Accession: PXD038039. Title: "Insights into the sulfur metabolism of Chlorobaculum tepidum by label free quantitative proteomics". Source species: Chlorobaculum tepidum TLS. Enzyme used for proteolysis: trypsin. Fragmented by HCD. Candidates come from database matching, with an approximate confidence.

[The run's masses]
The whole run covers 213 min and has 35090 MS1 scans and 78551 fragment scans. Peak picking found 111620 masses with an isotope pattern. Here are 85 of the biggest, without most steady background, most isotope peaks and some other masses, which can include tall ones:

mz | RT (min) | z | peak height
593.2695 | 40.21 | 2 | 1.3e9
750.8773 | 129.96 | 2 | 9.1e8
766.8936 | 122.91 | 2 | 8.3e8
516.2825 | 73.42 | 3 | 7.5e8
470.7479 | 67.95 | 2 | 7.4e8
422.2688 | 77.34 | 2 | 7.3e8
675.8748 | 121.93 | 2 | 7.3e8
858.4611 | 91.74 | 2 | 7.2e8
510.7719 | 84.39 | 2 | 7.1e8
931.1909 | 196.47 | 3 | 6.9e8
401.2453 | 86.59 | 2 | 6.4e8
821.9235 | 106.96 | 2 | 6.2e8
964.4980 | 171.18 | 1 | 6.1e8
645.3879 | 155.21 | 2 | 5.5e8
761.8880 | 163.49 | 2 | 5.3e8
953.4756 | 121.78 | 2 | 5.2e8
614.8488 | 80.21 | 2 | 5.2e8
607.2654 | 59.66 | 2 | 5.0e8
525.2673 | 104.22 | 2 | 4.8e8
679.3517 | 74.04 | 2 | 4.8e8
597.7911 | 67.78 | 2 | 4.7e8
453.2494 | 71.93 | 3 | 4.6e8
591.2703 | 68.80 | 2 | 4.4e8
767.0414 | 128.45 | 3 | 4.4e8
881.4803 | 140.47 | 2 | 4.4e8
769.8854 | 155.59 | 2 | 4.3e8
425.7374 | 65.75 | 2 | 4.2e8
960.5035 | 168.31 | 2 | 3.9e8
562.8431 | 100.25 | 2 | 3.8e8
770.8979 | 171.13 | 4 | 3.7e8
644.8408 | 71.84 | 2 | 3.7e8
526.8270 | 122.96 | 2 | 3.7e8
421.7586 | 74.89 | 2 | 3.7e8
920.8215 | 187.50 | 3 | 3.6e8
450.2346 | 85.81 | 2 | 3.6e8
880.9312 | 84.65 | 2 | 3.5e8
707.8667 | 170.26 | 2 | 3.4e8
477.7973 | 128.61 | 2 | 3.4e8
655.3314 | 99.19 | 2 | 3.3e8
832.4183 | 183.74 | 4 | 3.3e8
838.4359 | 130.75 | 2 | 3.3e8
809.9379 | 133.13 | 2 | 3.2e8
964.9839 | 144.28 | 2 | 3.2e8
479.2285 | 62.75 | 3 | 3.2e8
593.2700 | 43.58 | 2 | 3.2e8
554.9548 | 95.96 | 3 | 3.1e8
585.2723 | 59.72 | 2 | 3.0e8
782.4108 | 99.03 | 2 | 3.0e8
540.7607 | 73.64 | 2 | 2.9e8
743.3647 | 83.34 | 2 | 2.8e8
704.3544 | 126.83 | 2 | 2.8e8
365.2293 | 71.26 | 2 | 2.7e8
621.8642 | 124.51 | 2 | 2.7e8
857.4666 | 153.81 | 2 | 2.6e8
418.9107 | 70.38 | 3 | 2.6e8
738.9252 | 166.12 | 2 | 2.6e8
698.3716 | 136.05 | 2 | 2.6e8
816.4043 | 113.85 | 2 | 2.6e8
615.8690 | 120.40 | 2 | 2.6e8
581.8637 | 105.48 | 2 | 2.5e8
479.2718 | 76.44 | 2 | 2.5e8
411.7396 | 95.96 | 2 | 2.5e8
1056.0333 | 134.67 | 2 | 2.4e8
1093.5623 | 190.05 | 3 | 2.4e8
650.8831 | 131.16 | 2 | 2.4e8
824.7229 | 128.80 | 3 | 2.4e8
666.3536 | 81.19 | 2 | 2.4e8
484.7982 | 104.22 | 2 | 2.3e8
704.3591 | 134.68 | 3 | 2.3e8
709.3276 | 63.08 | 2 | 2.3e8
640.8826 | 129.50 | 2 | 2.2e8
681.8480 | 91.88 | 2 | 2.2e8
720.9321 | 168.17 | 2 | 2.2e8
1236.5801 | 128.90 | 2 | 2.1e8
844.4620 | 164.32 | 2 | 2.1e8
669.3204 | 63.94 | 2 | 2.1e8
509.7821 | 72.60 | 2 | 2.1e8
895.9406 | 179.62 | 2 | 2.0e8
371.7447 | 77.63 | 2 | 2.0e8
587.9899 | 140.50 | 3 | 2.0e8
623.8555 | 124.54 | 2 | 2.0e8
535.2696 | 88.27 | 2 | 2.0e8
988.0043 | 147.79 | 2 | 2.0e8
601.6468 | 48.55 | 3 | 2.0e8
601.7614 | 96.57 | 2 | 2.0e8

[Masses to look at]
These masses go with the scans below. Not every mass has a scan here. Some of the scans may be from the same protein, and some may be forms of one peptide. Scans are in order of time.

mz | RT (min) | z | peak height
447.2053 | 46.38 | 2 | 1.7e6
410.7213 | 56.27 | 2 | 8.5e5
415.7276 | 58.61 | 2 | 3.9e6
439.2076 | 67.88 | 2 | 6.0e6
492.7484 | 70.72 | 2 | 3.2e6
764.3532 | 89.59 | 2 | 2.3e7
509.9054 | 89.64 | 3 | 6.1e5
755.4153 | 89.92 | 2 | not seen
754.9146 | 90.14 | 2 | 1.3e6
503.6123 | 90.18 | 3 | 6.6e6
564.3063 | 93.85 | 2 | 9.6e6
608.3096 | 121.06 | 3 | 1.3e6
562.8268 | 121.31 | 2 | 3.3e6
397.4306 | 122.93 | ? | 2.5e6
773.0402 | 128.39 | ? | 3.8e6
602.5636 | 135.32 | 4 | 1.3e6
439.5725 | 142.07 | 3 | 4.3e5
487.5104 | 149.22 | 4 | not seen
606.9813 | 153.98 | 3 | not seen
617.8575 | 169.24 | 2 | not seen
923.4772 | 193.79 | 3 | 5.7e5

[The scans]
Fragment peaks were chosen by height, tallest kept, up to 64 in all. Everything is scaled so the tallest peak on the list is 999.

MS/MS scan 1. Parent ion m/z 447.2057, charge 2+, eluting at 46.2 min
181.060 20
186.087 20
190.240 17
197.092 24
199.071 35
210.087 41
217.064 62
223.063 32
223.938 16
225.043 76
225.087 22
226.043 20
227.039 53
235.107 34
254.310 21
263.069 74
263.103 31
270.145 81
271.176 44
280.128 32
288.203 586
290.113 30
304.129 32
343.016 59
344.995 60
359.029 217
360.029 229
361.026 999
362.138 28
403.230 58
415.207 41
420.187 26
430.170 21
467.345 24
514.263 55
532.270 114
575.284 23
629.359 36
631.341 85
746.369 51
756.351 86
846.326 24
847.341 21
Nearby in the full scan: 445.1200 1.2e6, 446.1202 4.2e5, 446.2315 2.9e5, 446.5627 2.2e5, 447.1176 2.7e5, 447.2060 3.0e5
Likeliest peptide: M[Oxidation]DVEDIR
Match probability: 0.99
Protein: Endonuclease III (nth, Q8KBS3)
Assigned peaks: {"288.203": "y2", "532.270": "y4", "631.341": "y5", "263.069": "b2", "403.230": "y3", "514.263": "y4-H2O", "746.369": "y6", "271.176": "y2-NH3", "415.207": "parent-CH4SO^2", "199.071": "b2-CH4SO", "362.138": "b3"}

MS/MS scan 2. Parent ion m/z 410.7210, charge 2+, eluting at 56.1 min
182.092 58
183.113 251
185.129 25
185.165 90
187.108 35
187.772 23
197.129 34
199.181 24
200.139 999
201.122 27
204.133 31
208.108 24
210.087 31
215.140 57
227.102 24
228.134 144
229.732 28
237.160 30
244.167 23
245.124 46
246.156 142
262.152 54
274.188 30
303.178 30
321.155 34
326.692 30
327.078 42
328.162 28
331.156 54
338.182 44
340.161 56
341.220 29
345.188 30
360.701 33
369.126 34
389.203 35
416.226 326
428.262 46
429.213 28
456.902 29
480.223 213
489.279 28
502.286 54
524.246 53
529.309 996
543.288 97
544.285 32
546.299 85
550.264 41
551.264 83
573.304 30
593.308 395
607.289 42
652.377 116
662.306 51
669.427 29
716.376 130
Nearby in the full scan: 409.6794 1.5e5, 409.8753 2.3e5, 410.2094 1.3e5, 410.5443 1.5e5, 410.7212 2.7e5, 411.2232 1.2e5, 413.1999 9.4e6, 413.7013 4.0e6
Likeliest peptide: NILAM[Oxidation]SR
Match probability: 0.95
Protein: Endonuclease III (nth, Q8KBS3)
Assigned peaks: {"200.139": "a2", "529.309": "y5-CH4SO", "593.308": "y5", "416.226": "y4-CH4SO", "480.223": "y4", "228.134": "b2", "262.152": "y2", "245.124": "y2-NH3", "345.188": "y6-NH3^2", "341.220": "b3"}

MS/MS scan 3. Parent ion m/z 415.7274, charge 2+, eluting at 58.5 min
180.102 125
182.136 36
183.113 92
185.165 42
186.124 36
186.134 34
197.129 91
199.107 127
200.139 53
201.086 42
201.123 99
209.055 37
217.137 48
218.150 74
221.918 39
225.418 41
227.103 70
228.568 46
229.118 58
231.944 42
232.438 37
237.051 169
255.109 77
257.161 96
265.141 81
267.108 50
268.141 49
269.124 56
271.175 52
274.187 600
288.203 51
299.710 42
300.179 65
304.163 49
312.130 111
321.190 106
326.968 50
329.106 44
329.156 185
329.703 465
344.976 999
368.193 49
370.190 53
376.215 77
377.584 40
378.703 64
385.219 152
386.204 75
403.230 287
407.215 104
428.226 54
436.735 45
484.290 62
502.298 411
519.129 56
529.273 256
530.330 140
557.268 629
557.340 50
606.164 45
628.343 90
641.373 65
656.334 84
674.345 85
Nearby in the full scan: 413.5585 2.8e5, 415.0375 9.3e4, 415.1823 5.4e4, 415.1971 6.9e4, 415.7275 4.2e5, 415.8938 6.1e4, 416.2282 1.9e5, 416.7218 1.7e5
Likeliest peptide: GDRVEVR
Match probability: 0.98
Protein: Magnesium-protoporphyrin IX monomethyl ester oxidative cyclase, 66 kDa subunit (bchE, H2VFK1)
Assigned peaks: {"557.268": "b5", "274.187": "y2", "329.703": "y5^2", "502.298": "y4", "403.230": "y3", "529.273": "a5", "329.156": "b3", "385.219": "y3-H2O", "312.130": "b3-NH3", "321.190": "y5-NH3^2", "407.215": "parent-NH3^2", "201.123": "VE-CO internal", "257.161": "y2-NH3", "628.343": "a6", "656.334": "b6", "386.204": "y3-NH3", "641.373": "y5-NH3", "378.703": "y6-NH3^2", "484.290": "y4-H2O", "229.118": "VE internal", "428.226": "b4"}

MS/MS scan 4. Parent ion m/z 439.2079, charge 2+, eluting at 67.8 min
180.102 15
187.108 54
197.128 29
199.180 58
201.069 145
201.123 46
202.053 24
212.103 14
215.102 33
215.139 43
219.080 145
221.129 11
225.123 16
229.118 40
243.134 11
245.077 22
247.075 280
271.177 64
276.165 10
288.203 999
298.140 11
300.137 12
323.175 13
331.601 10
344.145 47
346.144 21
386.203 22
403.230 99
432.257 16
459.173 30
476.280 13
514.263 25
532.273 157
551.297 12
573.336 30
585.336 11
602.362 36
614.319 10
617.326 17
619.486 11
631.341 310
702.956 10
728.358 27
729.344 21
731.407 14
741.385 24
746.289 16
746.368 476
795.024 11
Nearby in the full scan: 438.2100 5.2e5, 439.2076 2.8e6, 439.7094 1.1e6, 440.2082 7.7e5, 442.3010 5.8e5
Relative to scan 1, the neutral mass is about 16.00 Da lighter. Recurring here: that scan's y2, y3, y4, y5 and y6. Moved by the same mass: scan 1's b2 to 247.075, b3 to 346.144.
Likeliest peptide: MDVEDIR
Match probability: 0.99
Protein: Endonuclease III (nth, Q8KBS3)
Assigned peaks: {"288.203": "y2", "746.368": "y6", "631.341": "y5", "247.075": "b2", "532.273": "y4", "219.080": "a2", "403.230": "y3", "271.177": "y2-NH3", "187.108": "DV-CO internal", "344.145": "DVE internal", "201.123": "VE-CO internal", "229.118": "VE internal", "215.102": "DV internal", "459.173": "DVED internal", "728.358": "y6-H2O", "514.263": "y4-H2O", "386.203": "y3-NH3", "245.077": "ED internal", "729.344": "y6-NH3", "346.144": "b3", "614.319": "y5-NH3"}

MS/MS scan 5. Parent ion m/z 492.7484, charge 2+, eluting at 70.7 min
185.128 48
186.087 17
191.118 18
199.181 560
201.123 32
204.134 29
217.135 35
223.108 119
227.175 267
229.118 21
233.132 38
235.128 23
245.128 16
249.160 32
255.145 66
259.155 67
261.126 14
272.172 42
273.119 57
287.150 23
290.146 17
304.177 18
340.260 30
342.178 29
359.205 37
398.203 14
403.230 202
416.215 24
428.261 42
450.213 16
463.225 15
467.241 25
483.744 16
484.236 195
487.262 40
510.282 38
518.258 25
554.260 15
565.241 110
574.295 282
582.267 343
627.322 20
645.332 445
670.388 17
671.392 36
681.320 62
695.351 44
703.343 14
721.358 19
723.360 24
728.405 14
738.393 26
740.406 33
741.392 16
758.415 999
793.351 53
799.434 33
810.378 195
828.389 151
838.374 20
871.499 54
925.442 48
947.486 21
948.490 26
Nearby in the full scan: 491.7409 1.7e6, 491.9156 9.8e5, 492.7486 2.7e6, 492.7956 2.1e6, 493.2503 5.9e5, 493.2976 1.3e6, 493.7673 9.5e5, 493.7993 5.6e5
Likeliest peptide: RFYDIDR
Match probability: 0.99
Protein: Magnesium-protoporphyrin IX monomethyl ester oxidative cyclase, 66 kDa subunit (bchE, H2VFK1)
Assigned peaks: {"582.267": "b4", "403.230": "y3", "484.236": "parent-NH3^2", "810.378": "b6", "828.389": "y6", "565.241": "b4-NH3", "681.320": "y5", "273.119": "y2-NH3", "793.351": "b6-NH3", "695.351": "b5", "467.241": "b3", "518.258": "y4", "287.150": "b2-NH3", "304.177": "b2", "290.146": "y2", "450.213": "b3-NH3", "483.744": "parent-H2O^2"}
Likely co-fragmented peptide: LILASQSPR (2+, m/z 492.80): b2 227.175, y2 272.172, b3 340.260, y3 359.205, y4 487.262, y5 574.295, y6 645.332, y7 758.415, y8 871.499

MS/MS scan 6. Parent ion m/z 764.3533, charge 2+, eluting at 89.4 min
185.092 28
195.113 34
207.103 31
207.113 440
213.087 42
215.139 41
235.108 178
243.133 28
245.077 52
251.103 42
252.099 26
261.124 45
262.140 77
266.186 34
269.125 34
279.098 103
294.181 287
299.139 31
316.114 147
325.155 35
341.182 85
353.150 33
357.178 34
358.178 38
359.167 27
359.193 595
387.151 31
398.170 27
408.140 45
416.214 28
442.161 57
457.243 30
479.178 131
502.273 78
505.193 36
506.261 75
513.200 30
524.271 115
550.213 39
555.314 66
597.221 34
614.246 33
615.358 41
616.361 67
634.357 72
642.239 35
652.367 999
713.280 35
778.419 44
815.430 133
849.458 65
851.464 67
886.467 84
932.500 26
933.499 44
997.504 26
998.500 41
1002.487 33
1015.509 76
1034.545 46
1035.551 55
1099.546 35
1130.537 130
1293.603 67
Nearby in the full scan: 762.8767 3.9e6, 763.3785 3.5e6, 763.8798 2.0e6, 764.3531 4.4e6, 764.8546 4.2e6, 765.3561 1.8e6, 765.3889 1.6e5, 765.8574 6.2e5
Likeliest peptide: AYYDEAYPPVPDK
Match probability: 0.99
Protein: Uncharacterized protein (CT0118, Q8KG50)
Assigned peaks: {"652.367": "y6", "359.193": "y3", "207.113": "a2", "294.181": "PPV internal", "235.108": "b2", "316.114": "DEA internal", "815.430": "y7", "479.178": "YDEA internal", "1130.537": "y10", "279.098": "YD internal", "341.182": "y3-H2O", "886.467": "y8", "262.140": "y2", "1015.509": "y9", "506.261": "PPVPD internal", "634.357": "y6-H2O", "1293.603": "y11", "555.314": "y5", "442.161": "YYD internal", "245.077": "DE internal", "261.124": "YP internal", "408.140": "YDE internal", "213.087": "PD internal", "251.103": "YD-CO internal", "358.178": "YPP internal", "642.239": "b5", "713.280": "b6", "195.113": "PP internal", "614.246": "a5", "457.243": "YPPV internal", "513.200": "b4", "185.092": "PD-CO internal", "398.170": "b3", "997.504": "y9-H2O"}
Likely co-fragmented peptide: LENATM[Oxidation]AYLGQAAR (2+, m/z 762.88): b2 243.133, b3 357.178, y5 502.273, y6 615.358, y7 778.419, y8 849.458

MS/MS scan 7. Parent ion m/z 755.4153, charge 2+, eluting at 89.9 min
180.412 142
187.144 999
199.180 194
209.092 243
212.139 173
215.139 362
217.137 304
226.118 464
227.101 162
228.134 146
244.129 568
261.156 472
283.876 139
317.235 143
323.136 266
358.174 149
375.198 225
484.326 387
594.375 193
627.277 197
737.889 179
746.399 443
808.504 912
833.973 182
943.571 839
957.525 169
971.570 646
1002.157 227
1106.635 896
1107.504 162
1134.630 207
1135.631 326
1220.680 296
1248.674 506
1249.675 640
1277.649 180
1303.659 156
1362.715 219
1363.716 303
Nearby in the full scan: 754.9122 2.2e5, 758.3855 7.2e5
Likeliest peptide: TIIRPINYYNNK isolated at M+1
Match probability: 0.99
Protein: Endonuclease III (nth, Q8KBS3)
Assigned peaks: {"187.144": "a2", "808.504": "b7", "1106.635": "a9", "943.571": "a8", "971.570": "b8", "1249.675": "b10 isotope", "244.129": "y2-NH3", "1248.674": "b10", "261.156": "y2", "746.399": "parent-NH3^2", "484.326": "b4", "215.139": "b2", "1135.631": "b9 isotope", "1363.716": "b11 isotope", "1220.680": "a10", "375.198": "y3", "1362.715": "b11", "1134.630": "b9", "358.174": "y3-NH3", "228.134": "IN internal"}

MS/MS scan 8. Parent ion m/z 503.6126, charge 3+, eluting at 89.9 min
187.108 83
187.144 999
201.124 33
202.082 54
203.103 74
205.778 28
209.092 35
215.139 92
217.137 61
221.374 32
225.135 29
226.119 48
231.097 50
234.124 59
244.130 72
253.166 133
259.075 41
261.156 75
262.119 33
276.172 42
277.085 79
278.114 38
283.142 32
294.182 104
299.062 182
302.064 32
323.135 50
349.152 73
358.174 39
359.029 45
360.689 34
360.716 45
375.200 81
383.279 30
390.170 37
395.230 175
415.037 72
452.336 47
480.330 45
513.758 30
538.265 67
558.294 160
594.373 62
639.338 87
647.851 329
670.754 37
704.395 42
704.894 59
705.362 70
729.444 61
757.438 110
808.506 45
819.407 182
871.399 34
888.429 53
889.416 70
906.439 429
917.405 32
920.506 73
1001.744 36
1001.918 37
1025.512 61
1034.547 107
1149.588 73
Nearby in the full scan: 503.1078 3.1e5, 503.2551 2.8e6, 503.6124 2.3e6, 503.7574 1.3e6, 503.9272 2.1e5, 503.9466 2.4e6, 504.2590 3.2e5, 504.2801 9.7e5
Likeliest peptide: TIIRPINYYNNK
Match probability: 0.99
Protein: Endonuclease III (nth, Q8KBS3)
Assigned peaks: {"187.144": "a2", "647.851": "y10^2", "215.139": "b2", "639.338": "y10-NH3^2", "375.200": "y3", "261.156": "y2", "244.130": "y2-NH3", "538.265": "y4", "1025.512": "y8", "704.894": "y11^2 isotope", "480.330": "IIRP internal", "808.506": "b7", "704.395": "y11^2", "358.174": "y3-NH3", "383.279": "IIR internal"}
Likely co-fragmented peptide: VSNFYTFK (2+, m/z 503.25): b2 187.108, y2 294.182, y3 395.230, y4 558.294, y5 705.362, y6 819.407, y7 906.439

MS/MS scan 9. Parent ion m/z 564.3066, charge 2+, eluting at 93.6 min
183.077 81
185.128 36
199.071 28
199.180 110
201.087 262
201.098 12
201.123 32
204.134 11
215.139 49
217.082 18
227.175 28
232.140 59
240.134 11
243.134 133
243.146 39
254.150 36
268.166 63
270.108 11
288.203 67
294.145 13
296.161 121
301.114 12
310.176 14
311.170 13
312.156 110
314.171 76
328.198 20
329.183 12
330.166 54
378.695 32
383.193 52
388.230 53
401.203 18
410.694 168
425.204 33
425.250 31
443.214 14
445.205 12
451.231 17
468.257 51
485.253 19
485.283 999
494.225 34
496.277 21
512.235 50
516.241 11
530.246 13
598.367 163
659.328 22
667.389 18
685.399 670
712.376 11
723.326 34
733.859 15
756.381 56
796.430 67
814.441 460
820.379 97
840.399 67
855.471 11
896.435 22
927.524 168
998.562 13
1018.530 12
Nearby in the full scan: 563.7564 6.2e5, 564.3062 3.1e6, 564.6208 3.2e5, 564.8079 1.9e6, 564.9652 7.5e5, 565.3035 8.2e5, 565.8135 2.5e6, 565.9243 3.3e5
Likeliest peptide: EALESLPGVGR
Match probability: 0.99
Protein: Endonuclease III (nth, Q8KBS3)
Assigned peaks: {"485.283": "y5", "685.399": "y7", "814.441": "y8", "201.087": "b2", "927.524": "y9", "598.367": "y6", "243.134": "LE internal", "296.161": "b3-H2O", "312.156": "LES-H2O internal", "183.077": "b2-H2O", "314.171": "b3", "796.430": "y8-H2O", "268.166": "LPG internal", "232.140": "y2", "330.166": "LES internal", "388.230": "y4", "468.257": "y5-NH3", "512.235": "b5-H2O", "215.139": "LE-CO internal", "243.146": "y5^2", "185.128": "AL internal", "254.150": "PGV internal", "425.204": "b4-H2O", "201.123": "SL internal", "199.071": "ES-H2O internal", "667.389": "y7-H2O", "217.082": "ES internal", "401.203": "ALES internal", "443.214": "b4", "998.562": "y10", "311.170": "PGVG internal", "530.246": "b5"}

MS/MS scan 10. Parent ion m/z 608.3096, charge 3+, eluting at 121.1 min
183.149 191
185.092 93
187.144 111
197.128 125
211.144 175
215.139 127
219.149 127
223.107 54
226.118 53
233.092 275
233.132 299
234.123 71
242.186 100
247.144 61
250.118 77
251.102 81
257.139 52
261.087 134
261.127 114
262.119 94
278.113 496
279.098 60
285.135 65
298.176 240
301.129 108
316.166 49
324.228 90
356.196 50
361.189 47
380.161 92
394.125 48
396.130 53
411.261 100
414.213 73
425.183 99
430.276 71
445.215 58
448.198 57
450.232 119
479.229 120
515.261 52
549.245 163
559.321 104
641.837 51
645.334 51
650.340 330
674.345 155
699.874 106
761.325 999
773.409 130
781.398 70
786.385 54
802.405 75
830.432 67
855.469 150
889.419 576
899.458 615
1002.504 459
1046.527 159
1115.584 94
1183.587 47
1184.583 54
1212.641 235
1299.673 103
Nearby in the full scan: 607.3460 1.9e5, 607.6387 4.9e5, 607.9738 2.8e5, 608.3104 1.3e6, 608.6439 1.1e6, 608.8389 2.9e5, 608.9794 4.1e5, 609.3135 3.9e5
Likeliest peptide: YNFVSPIIKPDNMER
Match probability: 0.99
Protein: Magnesium-protoporphyrin IX monomethyl ester oxidative cyclase, 66 kDa subunit (bchE, H2VFK1)
Assigned peaks: {"761.325": "y6", "889.419": "y7", "278.113": "b2", "1002.504": "y8", "650.340": "y11^2", "298.176": "SPI internal", "1212.641": "y10", "183.149": "PI-CO internal", "211.144": "PI internal", "549.245": "y4", "261.087": "b2-NH3", "773.409": "y13^2", "219.149": "FV-CO internal", "699.874": "y12^2", "1299.673": "y11", "411.261": "SPII internal", "242.186": "IK internal", "425.183": "b3", "262.119": "NF internal", "1115.584": "y9", "185.092": "SP internal", "324.228": "PII internal", "250.118": "a2", "234.123": "NF-CO internal", "830.432": "y14^2", "247.144": "FV internal", "445.215": "y7^2", "361.189": "NFV internal"}
Likely co-fragmented peptide: M[Oxidation]LTIYHFPQDEAALR (3+, m/z 607.64): b2 261.127, y4 430.276, y5 559.321, y6 674.345, y7 802.405, y8 899.458, y9 1046.527, y10 1183.587

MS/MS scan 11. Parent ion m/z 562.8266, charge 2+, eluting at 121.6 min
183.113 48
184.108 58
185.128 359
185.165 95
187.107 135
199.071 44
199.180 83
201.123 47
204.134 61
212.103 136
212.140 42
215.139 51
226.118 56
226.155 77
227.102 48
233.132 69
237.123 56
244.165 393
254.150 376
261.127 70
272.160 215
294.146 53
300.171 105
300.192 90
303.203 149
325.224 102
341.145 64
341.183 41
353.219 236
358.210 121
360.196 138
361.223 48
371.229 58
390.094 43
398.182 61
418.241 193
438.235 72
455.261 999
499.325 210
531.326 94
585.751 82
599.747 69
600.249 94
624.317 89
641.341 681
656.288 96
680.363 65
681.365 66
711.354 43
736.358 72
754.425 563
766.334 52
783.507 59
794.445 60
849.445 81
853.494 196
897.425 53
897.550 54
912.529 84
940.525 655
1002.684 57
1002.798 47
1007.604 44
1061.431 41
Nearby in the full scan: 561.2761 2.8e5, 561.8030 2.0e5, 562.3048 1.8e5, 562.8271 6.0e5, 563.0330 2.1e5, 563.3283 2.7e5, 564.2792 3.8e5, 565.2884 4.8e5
Likeliest peptide: ALSVIWPNPK
Match probability: 0.99
Protein: Endonuclease III (nth, Q8KBS3)
Assigned peaks: {"455.261": "y4", "641.341": "y5", "940.525": "y8", "754.425": "y6", "244.165": "y2", "254.150": "b3-H2O", "185.128": "b2", "353.219": "b4-H2O", "272.160": "b3", "853.494": "y7", "212.103": "PN internal", "187.107": "SV internal", "358.210": "y3", "300.171": "IW internal", "300.192": "LSV internal", "624.317": "y5-NH3", "226.155": "y2-H2O", "438.235": "y4-NH3", "398.182": "WPN internal", "184.108": "PN-CO internal", "371.229": "b4", "183.113": "LS-H2O internal", "201.123": "LS internal", "341.183": "y3-NH3"}

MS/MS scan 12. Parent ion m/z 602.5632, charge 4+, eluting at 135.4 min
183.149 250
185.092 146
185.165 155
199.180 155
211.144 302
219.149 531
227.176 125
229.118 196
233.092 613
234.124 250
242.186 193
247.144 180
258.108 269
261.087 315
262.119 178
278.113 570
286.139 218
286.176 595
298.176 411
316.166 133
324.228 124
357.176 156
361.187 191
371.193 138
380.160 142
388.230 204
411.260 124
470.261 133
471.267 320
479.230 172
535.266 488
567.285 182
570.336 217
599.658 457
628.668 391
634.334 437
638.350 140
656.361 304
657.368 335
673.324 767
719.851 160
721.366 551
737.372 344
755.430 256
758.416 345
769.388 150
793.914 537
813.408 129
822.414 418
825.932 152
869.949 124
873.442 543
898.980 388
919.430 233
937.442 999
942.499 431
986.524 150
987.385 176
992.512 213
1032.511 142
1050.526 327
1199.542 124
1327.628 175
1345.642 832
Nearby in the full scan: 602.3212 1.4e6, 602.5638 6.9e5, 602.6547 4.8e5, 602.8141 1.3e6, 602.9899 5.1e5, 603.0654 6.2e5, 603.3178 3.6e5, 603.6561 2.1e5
Compared with scan 10, the neutral mass is about 584.32 Da heavier. The peaks in common include that scan's b2. Moved by the same mass, divided by the ion's charge: that scan's y6 to 1345.642 (y11 here), y7^2 to 737.372 (y12^2 here), y11^2 to 942.499 (y16^2 here).
Likeliest peptide: YNFVSPIIKPDNMEREDVLK
Match probability: 0.90
Protein: Magnesium-protoporphyrin IX monomethyl ester oxidative cyclase, 66 kDa subunit (bchE, H2VFK1)
Assigned peaks: {"1345.642": "y11", "673.324": "y11^2", "278.113": "b2", "793.914": "y13^2", "599.658": "y15^3", "942.499": "y16^2", "298.176": "SPI internal", "628.668": "y16^3", "898.980": "y15^2", "737.372": "y12^2", "261.087": "b2-NH3", "242.186": "y2-H2O", "361.187": "NFV internal", "567.285": "y9^2", "1327.628": "y11-H2O", "411.260": "SPII internal", "324.228": "PII internal"}

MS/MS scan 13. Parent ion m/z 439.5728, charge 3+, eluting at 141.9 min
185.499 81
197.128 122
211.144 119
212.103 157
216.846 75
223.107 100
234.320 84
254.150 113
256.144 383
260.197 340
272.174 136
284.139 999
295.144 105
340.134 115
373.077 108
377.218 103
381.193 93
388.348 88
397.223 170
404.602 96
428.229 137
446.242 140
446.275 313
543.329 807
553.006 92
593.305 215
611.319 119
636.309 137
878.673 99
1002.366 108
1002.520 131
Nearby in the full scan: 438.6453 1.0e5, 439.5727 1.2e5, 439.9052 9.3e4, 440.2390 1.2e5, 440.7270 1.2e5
Likeliest peptide: KTFFSYPWIK
Match probability: 0.99
Protein: Magnesium-protoporphyrin IX monomethyl ester oxidative cyclase, 66 kDa subunit (bchE, H2VFK1)
Assigned peaks: {"543.329": "y4", "260.197": "y2", "446.275": "y3", "593.305": "b5-H2O", "397.223": "PWI internal", "611.319": "b5", "377.218": "b3"}

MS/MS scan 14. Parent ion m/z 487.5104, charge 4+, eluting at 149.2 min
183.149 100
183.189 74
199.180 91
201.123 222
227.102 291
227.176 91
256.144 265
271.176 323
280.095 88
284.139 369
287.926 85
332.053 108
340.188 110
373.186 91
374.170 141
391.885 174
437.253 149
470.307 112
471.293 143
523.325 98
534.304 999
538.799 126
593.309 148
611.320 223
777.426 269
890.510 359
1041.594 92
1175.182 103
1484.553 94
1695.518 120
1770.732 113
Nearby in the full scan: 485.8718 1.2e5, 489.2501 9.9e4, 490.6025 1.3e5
Likeliest peptide: KTFFSYPWIKDPYVR
Match probability: 0.99
Protein: Magnesium-protoporphyrin IX monomethyl ester oxidative cyclase, 66 kDa subunit (bchE, H2VFK1)
Assigned peaks: {"534.304": "y4", "284.139": "PW internal", "890.510": "y7", "777.426": "y6", "256.144": "PW-CO internal", "611.320": "b5", "391.885": "y9^3", "437.253": "y3", "593.309": "b5-H2O", "538.799": "y8^2"}

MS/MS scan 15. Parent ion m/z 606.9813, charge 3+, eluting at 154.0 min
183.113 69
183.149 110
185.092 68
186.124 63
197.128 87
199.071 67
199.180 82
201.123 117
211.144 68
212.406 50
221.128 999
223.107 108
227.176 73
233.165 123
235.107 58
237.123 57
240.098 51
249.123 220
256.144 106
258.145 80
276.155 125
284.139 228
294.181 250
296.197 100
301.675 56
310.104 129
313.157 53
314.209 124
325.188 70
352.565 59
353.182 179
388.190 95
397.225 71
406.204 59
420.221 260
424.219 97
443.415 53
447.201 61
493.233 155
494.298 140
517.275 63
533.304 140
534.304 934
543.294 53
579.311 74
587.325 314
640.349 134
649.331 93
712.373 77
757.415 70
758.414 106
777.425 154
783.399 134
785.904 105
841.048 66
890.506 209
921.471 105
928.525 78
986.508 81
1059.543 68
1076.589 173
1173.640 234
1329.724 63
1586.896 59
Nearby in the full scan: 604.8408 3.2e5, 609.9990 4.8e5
Against scan 14, the neutral mass is about 128.09 Da lighter. Shared peaks include that scan's y4, y6 and y7.
Likeliest peptide: TFFSYPWIKDPYVR
Match probability: 0.99
Protein: Magnesium-protoporphyrin IX monomethyl ester oxidative cyclase, 66 kDa subunit (bchE, H2VFK1)
Assigned peaks: {"221.128": "a2", "534.304": "y4", "587.325": "y9^2", "420.221": "y3-NH3", "1173.640": "y9", "284.139": "PW internal", "249.123": "b2", "890.506": "y7", "1076.589": "y8", "777.425": "y6", "640.349": "PWIKD internal", "256.144": "PW-CO internal", "785.904": "y12^2", "649.331": "y5", "712.373": "y11^2", "397.225": "PWI internal", "517.275": "y4-NH3", "447.201": "YPW internal", "235.107": "FS internal", "543.294": "WIKD internal"}

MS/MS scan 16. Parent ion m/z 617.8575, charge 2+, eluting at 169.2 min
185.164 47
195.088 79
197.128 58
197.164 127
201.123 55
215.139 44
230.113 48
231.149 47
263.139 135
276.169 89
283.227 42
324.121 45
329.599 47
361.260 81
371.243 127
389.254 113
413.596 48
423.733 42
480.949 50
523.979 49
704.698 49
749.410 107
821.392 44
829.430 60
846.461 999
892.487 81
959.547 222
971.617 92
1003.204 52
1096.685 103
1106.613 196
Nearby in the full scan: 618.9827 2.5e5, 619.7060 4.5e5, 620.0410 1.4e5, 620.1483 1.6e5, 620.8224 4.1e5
Likeliest peptide: KFIPWQLFR
Match probability: 0.99
Protein: Uncharacterized protein (CT0118, Q8KG50)
Assigned peaks: {"846.461": "y6", "959.547": "y7", "1106.613": "y8", "371.243": "b3-H2O", "389.254": "b3", "749.410": "y5", "276.169": "b2", "361.260": "a3", "829.430": "y6-NH3", "423.733": "y6^2"}

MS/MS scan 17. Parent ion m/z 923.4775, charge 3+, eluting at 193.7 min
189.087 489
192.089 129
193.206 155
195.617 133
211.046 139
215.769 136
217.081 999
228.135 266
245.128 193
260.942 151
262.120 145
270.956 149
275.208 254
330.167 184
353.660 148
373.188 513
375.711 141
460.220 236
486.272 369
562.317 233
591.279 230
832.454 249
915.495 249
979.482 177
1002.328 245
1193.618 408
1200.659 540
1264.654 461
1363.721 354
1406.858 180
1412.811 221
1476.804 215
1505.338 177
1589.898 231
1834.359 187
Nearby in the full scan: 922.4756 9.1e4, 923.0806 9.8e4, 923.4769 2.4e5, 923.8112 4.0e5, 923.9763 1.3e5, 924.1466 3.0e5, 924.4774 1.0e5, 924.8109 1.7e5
Likeliest peptide: SELNFESPFQLLVATIM[Oxidation]AAQATDKK
Match probability: 0.99
Protein: Endonuclease III (nth, Q8KBS3)
Assigned peaks: {"217.081": "b2", "1200.659": "y12-CH4SO", "373.188": "PFQ internal", "189.087": "a2", "1264.654": "y12", "1193.618": "y11", "486.272": "PFQL internal", "1363.721": "y13", "228.135": "LN internal", "275.208": "y2", "832.454": "y8", "460.220": "SPFQ internal", "562.317": "y5", "1589.898": "y15", "591.279": "b5", "1412.811": "y14-CH4SO", "1476.804": "y14", "245.128": "PF internal", "330.167": "b3", "979.482": "y9", "262.120": "NF internal"}

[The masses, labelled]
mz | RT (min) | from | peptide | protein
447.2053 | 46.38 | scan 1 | M[Oxidation]DVEDIR | nth
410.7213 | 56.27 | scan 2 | NILAM[Oxidation]SR | nth
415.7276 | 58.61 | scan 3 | GDRVEVR | bchE
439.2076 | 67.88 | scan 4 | MDVEDIR | nth
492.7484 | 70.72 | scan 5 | RFYDIDR | bchE
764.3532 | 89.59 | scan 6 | AYYDEAYPPVPDK | Uncharacterized protein (Q8KG50)
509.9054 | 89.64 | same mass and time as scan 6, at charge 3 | AYYDEAYPPVPDK | Uncharacterized protein (Q8KG50)
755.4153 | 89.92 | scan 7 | TIIRPINYYNNK isolated at M+1 | nth
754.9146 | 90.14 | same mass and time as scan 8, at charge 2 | TIIRPINYYNNK | nth
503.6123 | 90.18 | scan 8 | TIIRPINYYNNK | nth
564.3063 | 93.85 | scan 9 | EALESLPGVGR | nth
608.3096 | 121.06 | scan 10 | YNFVSPIIKPDNMER | bchE
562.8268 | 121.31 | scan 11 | ALSVIWPNPK | nth
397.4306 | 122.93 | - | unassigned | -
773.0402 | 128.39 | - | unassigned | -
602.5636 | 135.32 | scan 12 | YNFVSPIIKPDNMEREDVLK | bchE
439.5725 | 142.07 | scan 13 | KTFFSYPWIK | bchE
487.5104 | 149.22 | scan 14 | KTFFSYPWIKDPYVR | bchE
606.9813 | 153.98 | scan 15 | TFFSYPWIKDPYVR | bchE
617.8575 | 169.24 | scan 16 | KFIPWQLFR | Uncharacterized protein (Q8KG50)
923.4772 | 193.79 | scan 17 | SELNFESPFQLLVATIM[Oxidation]AAQATDKK | nth

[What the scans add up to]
- Scans 1, 2, 4, 7, 8, 9, 11 and 17: 6 peptides of Endonuclease III (nth, Q8KBS3). These scans cover residues 15-49, 70-88, 91-97 and 112-122 of its 213 residues.
- Scans 3, 5, 10, 12, 13, 14 and 15: 7 peptides of Magnesium-protoporphyrin IX monomethyl ester oxidative cyclase, 66 kDa subunit (bchE, H2VFK1). These scans cover residues 389-395, 400-419, 432-446 and 464-470 of its 546 residues.
- Scans 6 and 16: 2 peptides of Uncharacterized protein (CT0118, Q8KG50). These scans cover residues 8-20 and 27-35 of its 52 residues.